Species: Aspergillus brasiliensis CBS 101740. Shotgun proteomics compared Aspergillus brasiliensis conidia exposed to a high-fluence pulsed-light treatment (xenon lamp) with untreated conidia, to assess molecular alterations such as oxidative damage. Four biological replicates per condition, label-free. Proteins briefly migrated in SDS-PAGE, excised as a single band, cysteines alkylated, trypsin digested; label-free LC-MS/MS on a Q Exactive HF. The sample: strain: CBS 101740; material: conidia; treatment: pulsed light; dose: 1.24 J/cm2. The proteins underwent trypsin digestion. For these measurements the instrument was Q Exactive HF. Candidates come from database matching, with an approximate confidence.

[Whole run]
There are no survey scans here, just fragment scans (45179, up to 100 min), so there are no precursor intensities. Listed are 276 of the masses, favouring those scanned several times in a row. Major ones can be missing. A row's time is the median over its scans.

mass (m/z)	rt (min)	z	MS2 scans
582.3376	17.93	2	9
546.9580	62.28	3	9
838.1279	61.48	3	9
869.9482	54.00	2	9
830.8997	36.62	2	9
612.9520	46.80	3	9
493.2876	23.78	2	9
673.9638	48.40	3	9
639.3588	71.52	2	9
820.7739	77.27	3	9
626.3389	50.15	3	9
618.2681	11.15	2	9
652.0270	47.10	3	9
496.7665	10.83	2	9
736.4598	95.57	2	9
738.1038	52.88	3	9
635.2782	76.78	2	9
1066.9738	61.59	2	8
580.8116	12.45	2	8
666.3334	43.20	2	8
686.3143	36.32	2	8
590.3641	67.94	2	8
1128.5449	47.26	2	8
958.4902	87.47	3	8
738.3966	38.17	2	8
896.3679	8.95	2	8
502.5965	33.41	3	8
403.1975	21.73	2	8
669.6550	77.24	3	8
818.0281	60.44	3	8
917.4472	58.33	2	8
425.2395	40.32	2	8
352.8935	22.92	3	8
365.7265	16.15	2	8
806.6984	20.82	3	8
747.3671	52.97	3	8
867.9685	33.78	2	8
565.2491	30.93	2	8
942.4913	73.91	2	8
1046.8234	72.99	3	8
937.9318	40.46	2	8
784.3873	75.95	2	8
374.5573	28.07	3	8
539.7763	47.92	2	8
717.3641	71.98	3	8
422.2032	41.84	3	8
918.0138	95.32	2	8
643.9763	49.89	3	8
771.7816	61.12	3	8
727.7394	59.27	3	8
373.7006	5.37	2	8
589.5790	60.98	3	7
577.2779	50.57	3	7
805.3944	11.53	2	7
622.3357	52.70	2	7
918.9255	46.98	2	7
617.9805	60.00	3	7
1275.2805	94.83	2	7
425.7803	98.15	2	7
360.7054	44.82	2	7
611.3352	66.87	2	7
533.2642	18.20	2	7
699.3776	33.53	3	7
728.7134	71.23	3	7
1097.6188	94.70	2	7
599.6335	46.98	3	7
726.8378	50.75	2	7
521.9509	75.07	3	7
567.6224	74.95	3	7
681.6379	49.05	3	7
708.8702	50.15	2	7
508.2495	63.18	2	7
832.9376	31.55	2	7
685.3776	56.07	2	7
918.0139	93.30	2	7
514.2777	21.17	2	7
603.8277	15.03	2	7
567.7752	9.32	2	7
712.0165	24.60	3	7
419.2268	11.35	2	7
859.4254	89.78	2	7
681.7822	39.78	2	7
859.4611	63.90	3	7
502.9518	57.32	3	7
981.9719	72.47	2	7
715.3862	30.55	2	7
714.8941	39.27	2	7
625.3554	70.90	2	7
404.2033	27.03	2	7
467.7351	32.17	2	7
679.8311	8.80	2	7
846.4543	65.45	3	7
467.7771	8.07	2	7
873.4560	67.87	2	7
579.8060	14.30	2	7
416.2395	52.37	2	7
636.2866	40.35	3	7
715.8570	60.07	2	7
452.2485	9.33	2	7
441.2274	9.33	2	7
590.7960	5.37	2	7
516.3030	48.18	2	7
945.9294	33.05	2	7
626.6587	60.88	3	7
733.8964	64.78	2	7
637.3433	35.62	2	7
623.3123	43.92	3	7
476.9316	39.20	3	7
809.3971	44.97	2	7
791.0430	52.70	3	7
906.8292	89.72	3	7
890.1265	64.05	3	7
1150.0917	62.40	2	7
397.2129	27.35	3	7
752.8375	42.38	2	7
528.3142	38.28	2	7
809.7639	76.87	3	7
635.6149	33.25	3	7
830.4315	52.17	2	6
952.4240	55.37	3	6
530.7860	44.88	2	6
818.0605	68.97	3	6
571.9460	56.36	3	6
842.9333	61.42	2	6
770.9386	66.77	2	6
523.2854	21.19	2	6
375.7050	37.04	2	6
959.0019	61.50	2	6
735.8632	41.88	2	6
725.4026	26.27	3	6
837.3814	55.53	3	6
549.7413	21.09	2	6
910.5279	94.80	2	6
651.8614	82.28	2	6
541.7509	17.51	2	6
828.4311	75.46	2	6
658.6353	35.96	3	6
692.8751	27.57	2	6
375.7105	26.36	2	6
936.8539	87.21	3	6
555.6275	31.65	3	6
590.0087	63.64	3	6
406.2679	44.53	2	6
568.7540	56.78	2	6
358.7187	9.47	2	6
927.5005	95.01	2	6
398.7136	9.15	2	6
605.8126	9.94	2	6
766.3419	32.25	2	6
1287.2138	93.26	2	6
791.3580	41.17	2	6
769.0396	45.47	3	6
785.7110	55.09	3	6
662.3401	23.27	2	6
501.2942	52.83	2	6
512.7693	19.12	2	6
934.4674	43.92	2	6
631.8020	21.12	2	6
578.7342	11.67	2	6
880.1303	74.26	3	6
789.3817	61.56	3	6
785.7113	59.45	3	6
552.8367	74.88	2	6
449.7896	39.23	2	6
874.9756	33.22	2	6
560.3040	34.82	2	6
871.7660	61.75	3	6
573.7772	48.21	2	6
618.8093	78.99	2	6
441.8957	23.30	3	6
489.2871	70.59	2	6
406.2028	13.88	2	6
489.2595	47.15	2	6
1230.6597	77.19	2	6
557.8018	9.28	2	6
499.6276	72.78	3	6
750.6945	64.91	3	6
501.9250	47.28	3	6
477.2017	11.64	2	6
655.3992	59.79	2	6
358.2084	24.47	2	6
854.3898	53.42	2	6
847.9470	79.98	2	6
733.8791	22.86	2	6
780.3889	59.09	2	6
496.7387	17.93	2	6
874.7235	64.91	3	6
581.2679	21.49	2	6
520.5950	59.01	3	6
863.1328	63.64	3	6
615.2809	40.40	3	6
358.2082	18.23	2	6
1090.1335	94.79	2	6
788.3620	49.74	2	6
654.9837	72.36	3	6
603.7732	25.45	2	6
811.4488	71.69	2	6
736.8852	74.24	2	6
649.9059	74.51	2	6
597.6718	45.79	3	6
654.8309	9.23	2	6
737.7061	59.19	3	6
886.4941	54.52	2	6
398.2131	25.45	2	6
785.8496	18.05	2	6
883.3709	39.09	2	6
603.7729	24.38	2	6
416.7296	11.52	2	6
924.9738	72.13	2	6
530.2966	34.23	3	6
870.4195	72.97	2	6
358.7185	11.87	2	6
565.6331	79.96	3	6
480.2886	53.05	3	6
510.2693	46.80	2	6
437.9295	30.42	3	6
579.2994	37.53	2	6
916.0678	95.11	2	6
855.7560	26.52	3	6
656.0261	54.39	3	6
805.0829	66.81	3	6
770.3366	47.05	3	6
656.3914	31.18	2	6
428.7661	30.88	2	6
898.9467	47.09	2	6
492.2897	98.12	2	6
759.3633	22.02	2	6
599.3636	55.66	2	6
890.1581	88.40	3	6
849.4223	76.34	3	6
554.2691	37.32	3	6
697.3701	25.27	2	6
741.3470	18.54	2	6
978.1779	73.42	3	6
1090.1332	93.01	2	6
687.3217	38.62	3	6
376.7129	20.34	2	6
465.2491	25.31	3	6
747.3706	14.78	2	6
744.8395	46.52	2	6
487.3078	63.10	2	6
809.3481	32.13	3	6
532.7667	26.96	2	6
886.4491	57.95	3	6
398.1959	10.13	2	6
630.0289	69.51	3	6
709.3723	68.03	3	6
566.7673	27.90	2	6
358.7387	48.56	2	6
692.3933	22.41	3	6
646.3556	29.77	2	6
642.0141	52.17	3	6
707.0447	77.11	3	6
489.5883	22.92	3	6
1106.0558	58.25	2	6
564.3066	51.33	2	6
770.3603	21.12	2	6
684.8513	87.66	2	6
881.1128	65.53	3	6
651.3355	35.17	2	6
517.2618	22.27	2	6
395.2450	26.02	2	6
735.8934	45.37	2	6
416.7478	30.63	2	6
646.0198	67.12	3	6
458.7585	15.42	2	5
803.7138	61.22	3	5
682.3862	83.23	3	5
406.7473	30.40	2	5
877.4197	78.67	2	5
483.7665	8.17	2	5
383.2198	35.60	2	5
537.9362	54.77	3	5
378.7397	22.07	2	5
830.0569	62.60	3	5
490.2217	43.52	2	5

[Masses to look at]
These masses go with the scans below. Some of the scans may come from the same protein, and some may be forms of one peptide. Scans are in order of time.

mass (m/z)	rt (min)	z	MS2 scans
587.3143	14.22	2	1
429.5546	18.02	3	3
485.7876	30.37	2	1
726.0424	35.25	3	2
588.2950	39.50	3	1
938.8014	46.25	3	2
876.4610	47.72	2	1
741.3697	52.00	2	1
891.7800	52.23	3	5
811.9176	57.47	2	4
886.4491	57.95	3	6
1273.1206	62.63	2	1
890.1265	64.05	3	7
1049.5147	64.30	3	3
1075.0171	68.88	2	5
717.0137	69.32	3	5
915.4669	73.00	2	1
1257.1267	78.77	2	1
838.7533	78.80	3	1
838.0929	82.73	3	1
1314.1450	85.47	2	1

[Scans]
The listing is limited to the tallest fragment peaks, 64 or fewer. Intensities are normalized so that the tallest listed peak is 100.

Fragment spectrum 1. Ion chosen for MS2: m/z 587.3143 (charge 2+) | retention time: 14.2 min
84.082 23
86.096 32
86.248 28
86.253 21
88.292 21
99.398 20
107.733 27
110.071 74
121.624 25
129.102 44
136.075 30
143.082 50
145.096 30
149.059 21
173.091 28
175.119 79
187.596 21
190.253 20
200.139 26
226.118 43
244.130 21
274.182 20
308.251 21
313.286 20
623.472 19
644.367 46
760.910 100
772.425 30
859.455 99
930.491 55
Assignments: 175.119 [y1], 274.182 [y2], 644.367 [y5], 772.425 [y6], 859.455 [y7], 930.491 [y8], 143.082 [b2], 244.130 [b3], 226.118 [b3-H2O], 145.096 [internal AT-CO], 173.091 [internal AT], 86.096 [L/I immonium]
Candidate: AATASQQEIVR
Match confidence: very high, 99%
Protein: Cytoskeleton assembly control protein Sla2 (ASPBRDRAFT_61705, A0A1L9V320)

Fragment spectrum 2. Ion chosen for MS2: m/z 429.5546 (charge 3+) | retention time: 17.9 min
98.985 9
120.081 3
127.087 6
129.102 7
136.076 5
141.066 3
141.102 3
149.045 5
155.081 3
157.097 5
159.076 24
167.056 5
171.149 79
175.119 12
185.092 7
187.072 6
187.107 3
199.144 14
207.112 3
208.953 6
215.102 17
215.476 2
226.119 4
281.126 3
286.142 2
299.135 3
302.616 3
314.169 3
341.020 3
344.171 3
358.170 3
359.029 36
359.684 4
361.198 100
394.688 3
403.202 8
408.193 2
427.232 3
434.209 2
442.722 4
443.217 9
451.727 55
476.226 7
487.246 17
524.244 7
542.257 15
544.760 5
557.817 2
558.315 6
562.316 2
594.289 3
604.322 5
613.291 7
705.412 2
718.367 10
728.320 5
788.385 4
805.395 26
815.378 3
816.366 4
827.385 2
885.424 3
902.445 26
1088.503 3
Assignments: 175.119 [y1], 361.198 [y2], 476.226 [y3], 604.322 [y4], 718.367 [y5], 359.684 [y5++], 805.395 [y6], 403.202 [y6++], 902.445 [y7], 451.727 [y7++], 487.246 [y8++], 1088.503 [y9], 544.760 [y9++], 594.289 [y10++], 199.144 [b2], 314.169 [b3], 344.171 [y2-NH3], 394.688 [y6-NH3++], 885.424 [y7-NH3], 442.722 [y7-H2O++], 443.217 [y7-NH3++], 171.149 [a2], 157.097 [internal PS-CO], 159.076 [internal DA-CO], 185.092 [internal PS], 187.072 [internal DA], 187.107 [internal VD-CO], 215.102 [internal VD], 281.126 [internal PSN-H2O], 286.142 [internal VDA], 299.135 [internal PSN], 358.170 [internal NKD], 427.232 [internal PSNK], 542.257 [internal PSNKD]
Candidate: VVDAPSNKDWR
Match confidence: very high, 99%
Protein: Glyceraldehyde-3-phosphate dehydrogenase (ASPBRDRAFT_196232, A0A1L9UKG1)

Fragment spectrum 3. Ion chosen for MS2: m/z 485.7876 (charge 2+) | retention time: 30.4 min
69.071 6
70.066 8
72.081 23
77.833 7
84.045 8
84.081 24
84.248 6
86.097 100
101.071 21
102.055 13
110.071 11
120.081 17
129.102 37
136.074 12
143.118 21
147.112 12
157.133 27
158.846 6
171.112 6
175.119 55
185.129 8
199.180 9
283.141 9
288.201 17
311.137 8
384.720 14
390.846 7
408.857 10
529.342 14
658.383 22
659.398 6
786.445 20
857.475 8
Assignments: 175.119 [y1], 288.201 [y2], 529.342 [y4], 658.383 [y5], 786.445 [y6], 857.475 [y7], 185.129 [b2], 384.720 [y6-H2O++], 157.133 [a2], 84.045 [E-H2O immonium], 86.097 [L/I immonium], 101.071 [Q immonium], 102.055 [E immonium]
Candidate: LAQEQLLR
Match confidence: very high, 99%
Protein: Cytoskeleton assembly control protein Sla2 (ASPBRDRAFT_61705, A0A1L9V320)

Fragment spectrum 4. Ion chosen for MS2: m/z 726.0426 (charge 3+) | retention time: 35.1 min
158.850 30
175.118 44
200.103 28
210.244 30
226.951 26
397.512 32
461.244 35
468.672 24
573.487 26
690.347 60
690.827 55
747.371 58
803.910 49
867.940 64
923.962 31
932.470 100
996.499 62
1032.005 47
Assignments: 175.118 [y1], 461.244 [y4], 690.347 [y6], 690.827 [y11++], 747.371 [y12++], 803.910 [y13++], 867.940 [y14++], 932.470 [y15++], 996.499 [y16++], 1032.005 [y17++], 923.962 [y15-NH3++], 200.103 [internal AQ]
Candidate: LAQEQLLRDQYQTQTQGR
Match confidence: very high, 99%
Protein: Cytoskeleton assembly control protein Sla2 (ASPBRDRAFT_61705, A0A1L9V320)

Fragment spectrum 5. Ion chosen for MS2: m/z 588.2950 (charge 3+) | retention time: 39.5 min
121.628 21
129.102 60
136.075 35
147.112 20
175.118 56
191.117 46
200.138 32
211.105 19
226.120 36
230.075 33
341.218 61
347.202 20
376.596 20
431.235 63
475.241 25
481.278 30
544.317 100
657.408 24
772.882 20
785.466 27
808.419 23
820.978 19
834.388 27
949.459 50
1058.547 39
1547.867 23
Assignments: 175.118 [y1], 431.235 [y4], 544.317 [y5], 657.408 [y6], 785.466 [y7], 1058.547 [y10], 772.882 [y14++], 808.419 [y15++], 191.117 [a2], 230.075 [internal ND], 341.218 [internal LIN]
Candidate: FANDEKSADQLINAAR
Match confidence: very high, 99%
Protein: Cytoskeleton assembly control protein Sla2 (ASPBRDRAFT_61705, A0A1L9V320)

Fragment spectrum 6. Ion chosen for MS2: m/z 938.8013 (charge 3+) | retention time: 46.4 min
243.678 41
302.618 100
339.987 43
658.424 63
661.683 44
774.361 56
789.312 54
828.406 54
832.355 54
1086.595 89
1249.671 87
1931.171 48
Assignments: 658.424 [y6], 1086.595 [y10], 1249.671 [y11], 302.618 [b5++], 789.312 [b7], 774.361 [b14-H2O++]
Candidate: YDSTHGQFKGTIETYEEGLIVNGKK
Match confidence: low, 60%
Protein: Glyceraldehyde-3-phosphate dehydrogenase (ASPBRDRAFT_196232, A0A1L9UKG1), if the peptide is right

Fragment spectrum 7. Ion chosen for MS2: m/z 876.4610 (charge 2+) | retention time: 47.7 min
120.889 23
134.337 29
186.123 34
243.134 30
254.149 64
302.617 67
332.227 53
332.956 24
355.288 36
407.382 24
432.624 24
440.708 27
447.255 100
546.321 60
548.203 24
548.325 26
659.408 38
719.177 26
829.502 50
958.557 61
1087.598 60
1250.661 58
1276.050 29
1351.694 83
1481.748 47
Assignments: 332.227 [y3], 447.255 [y4], 546.321 [y5], 659.408 [y6], 829.502 [y8], 958.557 [y9], 1087.598 [y10], 1250.661 [y11], 1351.694 [y12], 254.149 [b3-H2O], 186.123 [internal GK], 243.134 [internal IE]
Candidate: GTIETYEEGLIVN(+0.98)GKK
Match confidence: very high, 98%
Protein: Glyceraldehyde-3-phosphate dehydrogenase (ASPBRDRAFT_196232, A0A1L9UKG1)

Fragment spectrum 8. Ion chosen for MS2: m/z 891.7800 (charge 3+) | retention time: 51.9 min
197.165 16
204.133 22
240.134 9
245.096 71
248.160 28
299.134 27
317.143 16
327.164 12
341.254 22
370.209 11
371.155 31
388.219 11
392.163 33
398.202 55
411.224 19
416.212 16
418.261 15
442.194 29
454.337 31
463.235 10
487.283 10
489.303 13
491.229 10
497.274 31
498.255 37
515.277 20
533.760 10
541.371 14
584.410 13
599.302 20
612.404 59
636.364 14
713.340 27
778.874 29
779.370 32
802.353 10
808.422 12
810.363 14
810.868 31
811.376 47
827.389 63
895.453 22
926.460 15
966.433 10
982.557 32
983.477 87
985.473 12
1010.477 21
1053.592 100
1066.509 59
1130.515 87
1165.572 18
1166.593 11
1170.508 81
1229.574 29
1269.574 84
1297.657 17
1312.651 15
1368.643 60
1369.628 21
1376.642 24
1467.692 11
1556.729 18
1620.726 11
Assignments: 248.160 [y2], 411.224 [y3], 498.255 [y4], 599.302 [y5], 713.340 [y6], 827.389 [y7], 926.460 [y8], 983.477 [y9], 1130.515 [y10], 1229.574 [y11], 1376.642 [y12], 1620.726 [y14], 810.868 [y14++], 341.254 [b3], 454.337 [b4], 541.371 [b5], 612.404 [b6], 982.557 [b10], 1053.592 [b11], 1297.657 [b13], 810.363 [y7-NH3], 1066.509 [y10-CH4SO], 1312.651 [y12-CH4SO], 1556.729 [y14-CH4SO], 778.874 [y14-CH4SO++], 802.353 [y14-NH3++], 584.410 [a6], 245.096 [internal PM(+15.99)], 327.164 [internal APSA], 371.155 [internal PSAD], 392.163 [internal PM(+15.99)F], 442.194 [internal PSADA], 491.229 [internal PM(+15.99)FV], 779.370 [y14-CH4SO++ iso1], 811.376 [y14++ iso1]
Candidate: KVIISAPSADAPM(+15.99)FVM(+15.99)GVNNTSYTK
Match confidence: very high, 99%
Protein: Glyceraldehyde-3-phosphate dehydrogenase (ASPBRDRAFT_196232, A0A1L9UKG1)
Likely interfering peptide: ASGTVVVC(+57.02)DSGDFATIGK, 2+, precursor 892.43. Ions: 204.133 [y2], 317.143 [b4], 416.212 [b5], 489.303 [y5], 808.422 [y8], 895.453 [y9], 1010.477 [y10], 1170.508 [y11], 1269.574 [y12], 1368.643 [y13]

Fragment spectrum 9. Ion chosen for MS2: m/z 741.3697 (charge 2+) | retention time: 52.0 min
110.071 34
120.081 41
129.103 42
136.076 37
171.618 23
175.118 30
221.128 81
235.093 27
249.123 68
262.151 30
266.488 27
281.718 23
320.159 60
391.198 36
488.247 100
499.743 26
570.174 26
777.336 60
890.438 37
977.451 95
Assignments: 175.118 [y1], 262.151 [y2], 488.247 [y4], 777.336 [y7], 977.451 [y9], 249.123 [b2], 320.159 [b3], 391.198 [b4], 221.128 [a2], 120.081 [F immonium]
Candidate: TFAAISLSSDPESR picked at isotope +1
Match confidence: very high, 99%
Protein: Ornithine aminotransferase (ASPBRDRAFT_127157, A0A1L9UHF1)

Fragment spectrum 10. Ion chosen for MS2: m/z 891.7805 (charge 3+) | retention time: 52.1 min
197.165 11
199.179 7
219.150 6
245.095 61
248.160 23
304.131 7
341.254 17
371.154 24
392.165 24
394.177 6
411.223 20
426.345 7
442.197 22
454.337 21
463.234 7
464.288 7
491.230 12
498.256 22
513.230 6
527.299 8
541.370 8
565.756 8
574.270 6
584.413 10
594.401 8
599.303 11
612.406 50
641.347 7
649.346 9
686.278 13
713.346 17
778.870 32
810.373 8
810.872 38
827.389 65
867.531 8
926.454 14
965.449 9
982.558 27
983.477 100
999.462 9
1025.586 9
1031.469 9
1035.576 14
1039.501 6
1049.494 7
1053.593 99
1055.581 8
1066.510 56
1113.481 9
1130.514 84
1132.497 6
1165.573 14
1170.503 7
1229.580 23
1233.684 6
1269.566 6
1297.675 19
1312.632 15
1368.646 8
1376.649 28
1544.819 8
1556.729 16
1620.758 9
The same precursor as scan 8 and at about the same time. Recurring here: scan 8's y6, y7, y8, y9, y10, y11, y12 and y14++.
Assignments: 248.160 [y2], 411.223 [y3], 498.256 [y4], 599.303 [y5], 713.346 [y6], 827.389 [y7], 926.454 [y8], 983.477 [y9], 1130.514 [y10], 565.756 [y10++], 1229.580 [y11], 1376.649 [y12], 810.872 [y14++], 1031.469 [y19++], 341.254 [b3], 454.337 [b4], 541.370 [b5], 612.406 [b6], 867.531 [b9], 982.558 [b10], 1053.593 [b11], 527.299 [b11++], 1297.675 [b13], 649.346 [b13++], 1066.510 [y10-CH4SO], 1113.481 [y10-NH3], 1556.729 [y14-CH4SO], 778.870 [y14-CH4SO++], 999.462 [y19-CH4SO++], 594.401 [b6-H2O], 1035.576 [b11-H2O], 1233.684 [b13-CH4SO], 426.345 [a4], 584.413 [a6], 245.095 [internal PM(+15.99)], 304.131 [internal VM(+15.99)G], 371.154 [internal PSAD], 392.165 [internal PM(+15.99)F], 394.177 [internal M(+15.99)FV], 491.230 [internal PM(+15.99)FV]
Candidate: KVIISAPSADAPM(+15.99)FVM(+15.99)GVNNTSYTK
Match confidence: very high, 99%
Protein: Glyceraldehyde-3-phosphate dehydrogenase (ASPBRDRAFT_196232, A0A1L9UKG1)

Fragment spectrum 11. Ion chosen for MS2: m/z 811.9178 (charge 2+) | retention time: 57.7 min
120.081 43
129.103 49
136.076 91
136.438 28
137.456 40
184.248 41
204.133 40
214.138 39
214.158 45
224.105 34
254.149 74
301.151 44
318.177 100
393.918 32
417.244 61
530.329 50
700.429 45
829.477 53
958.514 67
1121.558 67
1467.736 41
Against scan 7, the neutral mass is about 129.09 Da lighter. Moved by the same mass: scan 7's y4 to 318.177 (y3 here), y5 to 417.244 (y4 here), y6 to 530.329 (y5 here), y8 to 700.429 (y7 here), y9 to 829.477 (y8 here).
Assignments: 204.133 [y2], 318.177 [y3], 417.244 [y4], 530.329 [y5], 700.429 [y7], 829.477 [y8], 958.514 [y9], 129.103 [y1-H2O], 301.151 [y3-NH3], 254.149 [b3-H2O], 136.076 [Y immonium]
Candidate: GTIETYEEGLIVNGK
Match confidence: very high, 99%
Protein: Glyceraldehyde-3-phosphate dehydrogenase (ASPBRDRAFT_196232, A0A1L9UKG1)

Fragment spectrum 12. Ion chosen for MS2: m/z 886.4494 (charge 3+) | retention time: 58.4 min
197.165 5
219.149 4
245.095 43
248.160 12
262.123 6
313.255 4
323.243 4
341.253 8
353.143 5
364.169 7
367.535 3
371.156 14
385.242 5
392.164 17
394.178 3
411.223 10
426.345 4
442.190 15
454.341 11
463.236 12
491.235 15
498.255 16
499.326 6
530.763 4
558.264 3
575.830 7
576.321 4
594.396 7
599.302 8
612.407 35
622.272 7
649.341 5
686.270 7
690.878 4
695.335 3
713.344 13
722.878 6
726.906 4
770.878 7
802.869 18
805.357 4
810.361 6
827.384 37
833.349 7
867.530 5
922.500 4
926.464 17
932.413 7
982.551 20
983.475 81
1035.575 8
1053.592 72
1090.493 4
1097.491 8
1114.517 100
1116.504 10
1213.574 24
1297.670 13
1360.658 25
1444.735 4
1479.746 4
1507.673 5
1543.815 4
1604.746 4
Compared with scan 8, the neutral mass is about 15.99 Da lighter. Shared peaks include that scan's y2, y3, y4, y5, y6, y7, y8 and y9. Moved by the same mass, divided by the ion's charge: that scan's y10 to 1114.517, y11 to 1213.574, y12 to 1360.658, y14 to 1604.746, y14++ to 802.869.
Assignments: 248.160 [y2], 411.223 [y3], 498.255 [y4], 599.302 [y5], 713.344 [y6], 827.384 [y7], 926.464 [y8], 983.475 [y9], 1114.517 [y10], 1213.574 [y11], 1360.658 [y12], 1507.673 [y13], 1604.746 [y14], 802.869 [y14++], 341.253 [b3], 454.341 [b4], 612.407 [b6], 867.530 [b9], 982.551 [b10], 1053.592 [b11], 575.830 [b12++], 1297.670 [b13], 649.341 [b13++], 1444.735 [b14], 722.878 [b14++], 1543.815 [b15], 695.335 [y6-H2O], 810.361 [y7-NH3], 1097.491 [y10-NH3], 770.878 [y14-CH4SO++], 323.243 [b3-H2O], 594.396 [b6-H2O], 1035.575 [b11-H2O], 313.255 [a3], 426.345 [a4], 245.095 [internal PM(+15.99)], 371.156 [internal PSAD], 385.242 [internal IISA], 392.164 [internal PM(+15.99)F], 394.178 [internal M(+15.99)FV], 442.190 [internal PSADA], 491.235 [internal PM(+15.99)FV], 622.272 [internal PM(+15.99)FVM]
Candidate: KVIISAPSADAPM(+15.99)FVMGVNNTSYTK
Match confidence: very high, 99%
Protein: Glyceraldehyde-3-phosphate dehydrogenase (ASPBRDRAFT_196232, A0A1L9UKG1)

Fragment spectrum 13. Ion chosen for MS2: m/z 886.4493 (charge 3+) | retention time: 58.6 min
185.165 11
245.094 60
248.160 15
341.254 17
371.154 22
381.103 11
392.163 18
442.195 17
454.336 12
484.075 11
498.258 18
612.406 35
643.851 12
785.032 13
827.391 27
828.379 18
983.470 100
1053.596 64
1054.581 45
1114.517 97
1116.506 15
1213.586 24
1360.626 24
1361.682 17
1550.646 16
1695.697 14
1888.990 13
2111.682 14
The same precursor as scan 12 and at about the same time. The peaks in common include that scan's b6, b11, y2, y4, y7, y9, y10 and y11.
Assignments: 248.160 [y2], 498.258 [y4], 827.391 [y7], 983.470 [y9], 1114.517 [y10], 1213.586 [y11], 341.254 [b3], 454.336 [b4], 612.406 [b6], 1053.596 [b11], 245.094 [internal PM(+15.99)], 371.154 [internal PSAD], 392.163 [internal PM(+15.99)F], 442.195 [internal PSADA]
Candidate: KVIISAPSADAPM(+15.99)FVMGVNNTSYTK
Match confidence: high, 90%
Protein: Glyceraldehyde-3-phosphate dehydrogenase (ASPBRDRAFT_196232, A0A1L9UKG1)

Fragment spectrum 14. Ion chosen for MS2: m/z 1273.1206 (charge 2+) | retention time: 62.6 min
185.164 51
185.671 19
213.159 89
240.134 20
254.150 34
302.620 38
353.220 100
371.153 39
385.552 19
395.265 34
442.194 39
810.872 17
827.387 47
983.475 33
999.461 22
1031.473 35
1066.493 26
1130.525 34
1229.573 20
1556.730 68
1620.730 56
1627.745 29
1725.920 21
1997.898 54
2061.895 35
Against scan 8, the neutral mass is about 128.09 Da lighter. Recurring here: scan 8's y7, y9, y10, y11, y14 and y14++. Shifted by that mass: scan 8's b3 to 213.159 (b2 here).
Assignments: 827.387 [y7], 983.475 [y9], 1130.525 [y10], 1229.573 [y11], 1620.730 [y14], 810.872 [y14++], 2061.895 [y19], 1031.473 [y19++], 213.159 [b2], 1556.730 [y14-CH4SO], 999.461 [y19-CH4SO++], 395.265 [b4-H2O], 185.164 [a2], 371.153 [internal PSAD], 442.194 [internal PSADA]
Candidate: VIISAPSADAPM(+15.99)FVM(+15.99)GVNNTSYTK
Match confidence: high, 90%
Protein: Glyceraldehyde-3-phosphate dehydrogenase (ASPBRDRAFT_196232, A0A1L9UKG1)

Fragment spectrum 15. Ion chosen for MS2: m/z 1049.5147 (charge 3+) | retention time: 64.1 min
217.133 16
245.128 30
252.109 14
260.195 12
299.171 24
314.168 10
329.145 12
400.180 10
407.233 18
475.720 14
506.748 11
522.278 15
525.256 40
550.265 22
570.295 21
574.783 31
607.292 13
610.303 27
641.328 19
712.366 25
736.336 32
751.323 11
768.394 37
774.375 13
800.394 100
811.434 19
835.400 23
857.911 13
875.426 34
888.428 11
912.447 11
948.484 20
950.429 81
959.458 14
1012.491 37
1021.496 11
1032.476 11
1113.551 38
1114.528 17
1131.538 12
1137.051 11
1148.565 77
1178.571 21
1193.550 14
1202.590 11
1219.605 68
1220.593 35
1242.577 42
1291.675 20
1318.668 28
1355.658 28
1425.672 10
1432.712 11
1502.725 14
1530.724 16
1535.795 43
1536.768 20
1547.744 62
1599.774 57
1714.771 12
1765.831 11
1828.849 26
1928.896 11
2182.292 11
Assignments: 260.195 [y2], 407.233 [y3], 570.295 [y4], 641.328 [y5], 712.366 [y6], 875.426 [y7], 1012.491 [y8], 506.748 [y8++], 1113.551 [y9], 1242.577 [y10], 1355.658 [y11], 1502.725 [y12], 1599.774 [y13], 800.394 [y13++], 857.911 [y14++], 1828.849 [y15], 299.171 [b3], 550.265 [b5], 607.292 [b6], 736.336 [b7], 835.400 [b8], 950.429 [b9], 475.720 [b9++], 525.256 [b10++], 1148.565 [b11], 574.783 [b11++], 1219.605 [b12], 610.303 [b12++], 1318.668 [b13], 1432.712 [b14], 1547.744 [b15], 774.375 [b15++], 811.434 [y7-CH4SO], 948.484 [y8-CH4SO], 768.394 [y13-CH4SO++], 1032.476 [b10-NH3], 1131.538 [b11-NH3], 1202.590 [b12-NH3], 1530.724 [b15-NH3], 522.278 [a5], 217.133 [internal PF-CO], 245.128 [internal PF], 252.109 [internal NH], 314.168 [internal VDV], 329.145 [internal VND], 400.180 [internal AVND]
Candidate: NAINHGEVDVVAVNDPFIETHYAAYM(+15.99)LK
Match confidence: very high, 99%
Protein: Glyceraldehyde-3-phosphate dehydrogenase (ASPBRDRAFT_196232, A0A1L9UKG1)

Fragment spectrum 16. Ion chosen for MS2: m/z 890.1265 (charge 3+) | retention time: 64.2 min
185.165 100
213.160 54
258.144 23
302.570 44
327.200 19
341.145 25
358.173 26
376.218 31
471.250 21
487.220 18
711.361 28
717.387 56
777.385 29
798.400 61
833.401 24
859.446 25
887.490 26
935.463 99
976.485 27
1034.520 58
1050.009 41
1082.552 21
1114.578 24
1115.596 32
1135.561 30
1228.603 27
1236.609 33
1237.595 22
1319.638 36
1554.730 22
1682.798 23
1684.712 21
Assignments: 376.218 [y3], 711.361 [y6], 798.400 [y7], 935.463 [y8], 1034.520 [y9], 1135.561 [y10], 1236.609 [y11], 777.385 [y14++], 1682.798 [y15], 976.485 [y18++], 1050.009 [y19++], 1228.603 [y22++], 213.160 [b2], 327.200 [b3], 717.387 [b6], 887.490 [b8], 1115.596 [b10], 258.144 [y2-NH3], 833.401 [y15-NH3++], 185.165 [a2], 471.250 [internal INDK]
Candidate: VINDKFGIVEGLM(+15.99)TTVHSYTATQK
Match confidence: very high, 99%
Protein: Glyceraldehyde-3-phosphate dehydrogenase (ASPBRDRAFT_196232, A0A1L9UKG1)

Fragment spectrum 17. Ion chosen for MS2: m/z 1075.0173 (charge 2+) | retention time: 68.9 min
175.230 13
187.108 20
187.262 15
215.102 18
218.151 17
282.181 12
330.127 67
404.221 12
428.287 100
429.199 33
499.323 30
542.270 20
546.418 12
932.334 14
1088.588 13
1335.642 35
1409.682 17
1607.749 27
Assignments: 218.151 [y2], 428.287 [y4], 499.323 [y5], 1088.588 [y10], 1335.642 [y12], 1607.749 [y15], 215.102 [b2], 330.127 [b3], 429.199 [b4], 187.108 [a2], 282.181 [internal LAP]
Candidate: DVDVLSNASC(+57.02)TTNC(+57.02)LAPLAK
Match confidence: high, 90%
Protein: Glyceraldehyde-3-phosphate dehydrogenase (ASPBRDRAFT_196232, A0A1L9UKG1)

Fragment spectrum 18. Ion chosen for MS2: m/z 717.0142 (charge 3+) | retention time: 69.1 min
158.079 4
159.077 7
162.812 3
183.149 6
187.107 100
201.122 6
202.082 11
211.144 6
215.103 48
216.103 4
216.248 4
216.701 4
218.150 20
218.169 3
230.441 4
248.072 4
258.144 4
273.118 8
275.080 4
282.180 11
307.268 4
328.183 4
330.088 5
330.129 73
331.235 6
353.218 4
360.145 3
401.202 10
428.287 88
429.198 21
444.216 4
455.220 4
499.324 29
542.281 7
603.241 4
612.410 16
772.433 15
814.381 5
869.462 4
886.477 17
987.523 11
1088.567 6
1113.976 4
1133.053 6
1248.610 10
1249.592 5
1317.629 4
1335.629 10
The same neutral mass as scan 17, at another charge and at about the same time. Recurring here: that scan's b2, b3, b4, y2, y4, y5, y10 and y12.
Assignments: 218.150 [y2], 331.235 [y3], 428.287 [y4], 499.324 [y5], 612.410 [y6], 772.433 [y7], 886.477 [y8], 987.523 [y9], 1088.567 [y10], 1248.610 [y11], 1335.629 [y12], 215.103 [b2], 330.129 [b3], 429.198 [b4], 542.281 [b5], 814.381 [b8], 201.122 [y2-NH3], 869.462 [y8-NH3], 1317.629 [y12-H2O], 187.107 [a2], 401.202 [a4], 159.077 [internal AS], 183.149 [internal PL-CO], 202.082 [internal SN], 211.144 [internal PL], 273.118 [internal SNA], 275.080 [internal NC(+57.02)], 282.180 [internal LAP], 353.218 [internal APLA]
Candidate: DVDVLSNASC(+57.02)TTNC(+57.02)LAPLAK
Match confidence: very high, 99%
Protein: Glyceraldehyde-3-phosphate dehydrogenase (ASPBRDRAFT_196232, A0A1L9UKG1)

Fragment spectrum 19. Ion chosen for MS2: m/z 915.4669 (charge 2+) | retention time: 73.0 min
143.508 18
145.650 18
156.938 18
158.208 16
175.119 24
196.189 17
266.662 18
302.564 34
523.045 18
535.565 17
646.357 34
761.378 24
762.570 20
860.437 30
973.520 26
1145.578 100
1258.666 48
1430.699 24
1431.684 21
Assignments: 175.119 [y1], 646.357 [y5], 761.378 [y6], 860.437 [y7], 973.520 [y8], 1145.578 [y10], 1258.666 [y11], 1430.699 [y13]
Candidate: IATNGDLGDLVDQELTR
Match confidence: very high, 99%
Protein: Cytoskeleton assembly control protein Sla2 (ASPBRDRAFT_61705, A0A1L9V320)

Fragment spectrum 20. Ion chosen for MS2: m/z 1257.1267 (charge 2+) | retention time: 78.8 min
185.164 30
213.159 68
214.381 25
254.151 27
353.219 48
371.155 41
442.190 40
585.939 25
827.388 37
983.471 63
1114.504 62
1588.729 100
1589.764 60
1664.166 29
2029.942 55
Compared with scan 14, the neutral mass is about 31.99 Da lighter. Recurring here: that scan's b2, y7 and y9. Shifted by that mass: scan 14's y14 to 1588.729, y19 to 2029.942.
Assignments: 827.388 [y7], 983.471 [y9], 1114.504 [y10], 1588.729 [y14], 2029.942 [y19], 213.159 [b2], 185.164 [a2], 371.155 [internal PSAD], 442.190 [internal PSADA]
Candidate: VIISAPSADAPMFVMGVNNTSYTK
Match confidence: high, 90%
Protein: Glyceraldehyde-3-phosphate dehydrogenase (ASPBRDRAFT_196232, A0A1L9UKG1)

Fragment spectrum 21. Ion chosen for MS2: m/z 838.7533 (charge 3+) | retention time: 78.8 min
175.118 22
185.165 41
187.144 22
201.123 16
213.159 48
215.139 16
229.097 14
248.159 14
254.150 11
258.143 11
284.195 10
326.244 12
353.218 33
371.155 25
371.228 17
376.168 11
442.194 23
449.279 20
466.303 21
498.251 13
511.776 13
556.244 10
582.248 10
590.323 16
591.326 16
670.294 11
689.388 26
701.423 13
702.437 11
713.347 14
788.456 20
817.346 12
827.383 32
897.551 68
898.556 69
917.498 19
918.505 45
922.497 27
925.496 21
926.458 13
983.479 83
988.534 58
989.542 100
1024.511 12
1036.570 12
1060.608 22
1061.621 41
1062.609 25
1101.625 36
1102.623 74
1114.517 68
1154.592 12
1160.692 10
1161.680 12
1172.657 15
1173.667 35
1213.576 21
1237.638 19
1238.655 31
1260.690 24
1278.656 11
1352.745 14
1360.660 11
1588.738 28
Assignments: 248.159 [y2], 498.251 [y4], 713.347 [y6], 827.383 [y7], 926.458 [y8], 983.479 [y9], 1114.517 [y10], 1213.576 [y11], 1360.660 [y12], 1588.738 [y14], 213.159 [b2], 326.244 [b3], 925.496 [b10], 466.303 [b5-H2O], 185.165 [a2], 371.155 [internal PSAD], 376.168 [internal PMF], 442.194 [internal PSADA]
Candidate: VIISAPSADAPMFVMGVNNTSYTK picked at isotope +1
Match confidence: very high, 99%
Protein: Glyceraldehyde-3-phosphate dehydrogenase (ASPBRDRAFT_196232, A0A1L9UKG1)

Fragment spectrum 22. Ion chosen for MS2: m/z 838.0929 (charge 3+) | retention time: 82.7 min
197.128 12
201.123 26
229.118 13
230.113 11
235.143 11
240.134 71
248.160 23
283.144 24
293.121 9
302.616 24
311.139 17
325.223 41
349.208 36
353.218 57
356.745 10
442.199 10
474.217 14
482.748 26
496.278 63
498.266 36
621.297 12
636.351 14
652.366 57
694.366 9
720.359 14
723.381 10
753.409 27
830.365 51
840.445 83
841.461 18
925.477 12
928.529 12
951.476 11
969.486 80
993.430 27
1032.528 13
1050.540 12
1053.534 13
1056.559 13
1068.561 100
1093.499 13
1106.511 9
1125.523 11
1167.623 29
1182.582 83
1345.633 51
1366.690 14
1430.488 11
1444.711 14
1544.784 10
Assignments: 248.160 [y2], 349.208 [y3], 496.278 [y4], 652.366 [y6], 753.409 [y7], 840.445 [y8], 969.486 [y9], 1068.561 [y10], 1167.623 [y11], 240.134 [b3], 353.218 [b4], 636.351 [b6], 723.381 [b7], 925.477 [b9], 1053.534 [b11], 1182.582 [b12], 1345.633 [b13], 1444.711 [b14], 951.476 [y9-H2O], 1050.540 [y10-H2O], 325.223 [a4], 201.123 [internal VE-CO], 229.118 [internal VE], 230.113 [internal TGA]
Candidate: PAAIPWSTTGAEYVVESTGVFTTK
Match confidence: very high, 99%
Protein: Glyceraldehyde-3-phosphate dehydrogenase (ASPBRDRAFT_196232, A0A1L9UKG1)

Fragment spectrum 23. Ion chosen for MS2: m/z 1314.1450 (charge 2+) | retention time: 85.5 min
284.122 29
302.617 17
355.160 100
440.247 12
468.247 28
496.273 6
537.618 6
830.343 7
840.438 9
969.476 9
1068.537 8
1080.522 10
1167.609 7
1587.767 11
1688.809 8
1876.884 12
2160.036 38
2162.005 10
Compared with scan 22, this peptide measures about 115.02 Da heavier. Recurring here: that scan's y4, y8, y9, y10 and y11. Shifted by that mass: scan 22's b3 to 355.160 (b4 here), b4 to 468.247 (b5 here).
Assignments: 496.273 [y4], 840.438 [y8], 969.476 [y9], 1068.537 [y10], 1167.609 [y11], 1587.767 [y15], 1688.809 [y16], 1876.884 [y18], 2160.036 [y20], 1080.522 [y20++], 284.122 [b3], 355.160 [b4], 468.247 [b5], 440.247 [a5]
Candidate: DPAAIPWSTTGAEYVVESTGVFTTK
Match confidence: high, 90%
Protein: Glyceraldehyde-3-phosphate dehydrogenase (ASPBRDRAFT_196232, A0A1L9UKG1)

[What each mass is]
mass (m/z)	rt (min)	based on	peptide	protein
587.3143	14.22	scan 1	AATASQQEIVR	Cytoskeleton assembly control protein Sla2 (A0A1L9V320)
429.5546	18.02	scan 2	VVDAPSNKDWR	Glyceraldehyde-3-phosphate dehydrogenase (A0A1L9UKG1)
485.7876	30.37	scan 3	LAQEQLLR	Cytoskeleton assembly control protein Sla2 (A0A1L9V320)
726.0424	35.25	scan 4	LAQEQLLRDQYQTQTQGR	Cytoskeleton assembly control protein Sla2 (A0A1L9V320)
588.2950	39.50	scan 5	FANDEKSADQLINAAR	Cytoskeleton assembly control protein Sla2 (A0A1L9V320)
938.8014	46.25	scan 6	YDSTHGQFKGTIETYEEGLIVNGKK (uncertain)	Glyceraldehyde-3-phosphate dehydrogenase (A0A1L9UKG1), if the peptide is right
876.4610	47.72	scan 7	GTIETYEEGLIVN(+0.98)GKK	Glyceraldehyde-3-phosphate dehydrogenase (A0A1L9UKG1)
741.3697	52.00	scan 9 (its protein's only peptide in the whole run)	TFAAISLSSDPESR picked at isotope +1	Ornithine aminotransferase (A0A1L9UHF1) (rests on one peptide)
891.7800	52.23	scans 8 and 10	KVIISAPSADAPM(+15.99)FVM(+15.99)GVNNTSYTK	Glyceraldehyde-3-phosphate dehydrogenase (A0A1L9UKG1)
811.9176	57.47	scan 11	GTIETYEEGLIVNGK	Glyceraldehyde-3-phosphate dehydrogenase (A0A1L9UKG1)
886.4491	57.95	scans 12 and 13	KVIISAPSADAPM(+15.99)FVMGVNNTSYTK	Glyceraldehyde-3-phosphate dehydrogenase (A0A1L9UKG1)
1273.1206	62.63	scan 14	VIISAPSADAPM(+15.99)FVM(+15.99)GVNNTSYTK	Glyceraldehyde-3-phosphate dehydrogenase (A0A1L9UKG1)
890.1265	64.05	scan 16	VINDKFGIVEGLM(+15.99)TTVHSYTATQK	Glyceraldehyde-3-phosphate dehydrogenase (A0A1L9UKG1)
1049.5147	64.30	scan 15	NAINHGEVDVVAVNDPFIETHYAAYM(+15.99)LK	Glyceraldehyde-3-phosphate dehydrogenase (A0A1L9UKG1)
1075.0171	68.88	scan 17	DVDVLSNASC(+57.02)TTNC(+57.02)LAPLAK	Glyceraldehyde-3-phosphate dehydrogenase (A0A1L9UKG1)
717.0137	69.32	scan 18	DVDVLSNASC(+57.02)TTNC(+57.02)LAPLAK	Glyceraldehyde-3-phosphate dehydrogenase (A0A1L9UKG1)
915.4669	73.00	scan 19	IATNGDLGDLVDQELTR	Cytoskeleton assembly control protein Sla2 (A0A1L9V320)
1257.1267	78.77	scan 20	VIISAPSADAPMFVMGVNNTSYTK	Glyceraldehyde-3-phosphate dehydrogenase (A0A1L9UKG1)
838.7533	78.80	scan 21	VIISAPSADAPMFVMGVNNTSYTK picked at isotope +1	Glyceraldehyde-3-phosphate dehydrogenase (A0A1L9UKG1)
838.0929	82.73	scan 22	PAAIPWSTTGAEYVVESTGVFTTK	Glyceraldehyde-3-phosphate dehydrogenase (A0A1L9UKG1)
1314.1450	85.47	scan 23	DPAAIPWSTTGAEYVVESTGVFTTK	Glyceraldehyde-3-phosphate dehydrogenase (A0A1L9UKG1)

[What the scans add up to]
- Scans 1, 3, 4, 5 and 19: 5 peptides of Cytoskeleton assembly control protein Sla2 (ASPBRDRAFT_61705, A0A1L9V320). These scans cover residues 354-371, 729-744, 802-818 and 869-879 of its 1043 residues.
- Scans 2, 7, 8, 10, 11, 12, 13, 14, 15, 16, 17, 18, 20, 21, 22 and 23: 10 peptides of Glyceraldehyde-3-phosphate dehydrogenase (ASPBRDRAFT_196232, A0A1L9UKG1). These scans cover residues 20-47, 57-72, 80-104 and 117-196 of its 336 residues. Scan 6 may belong here too.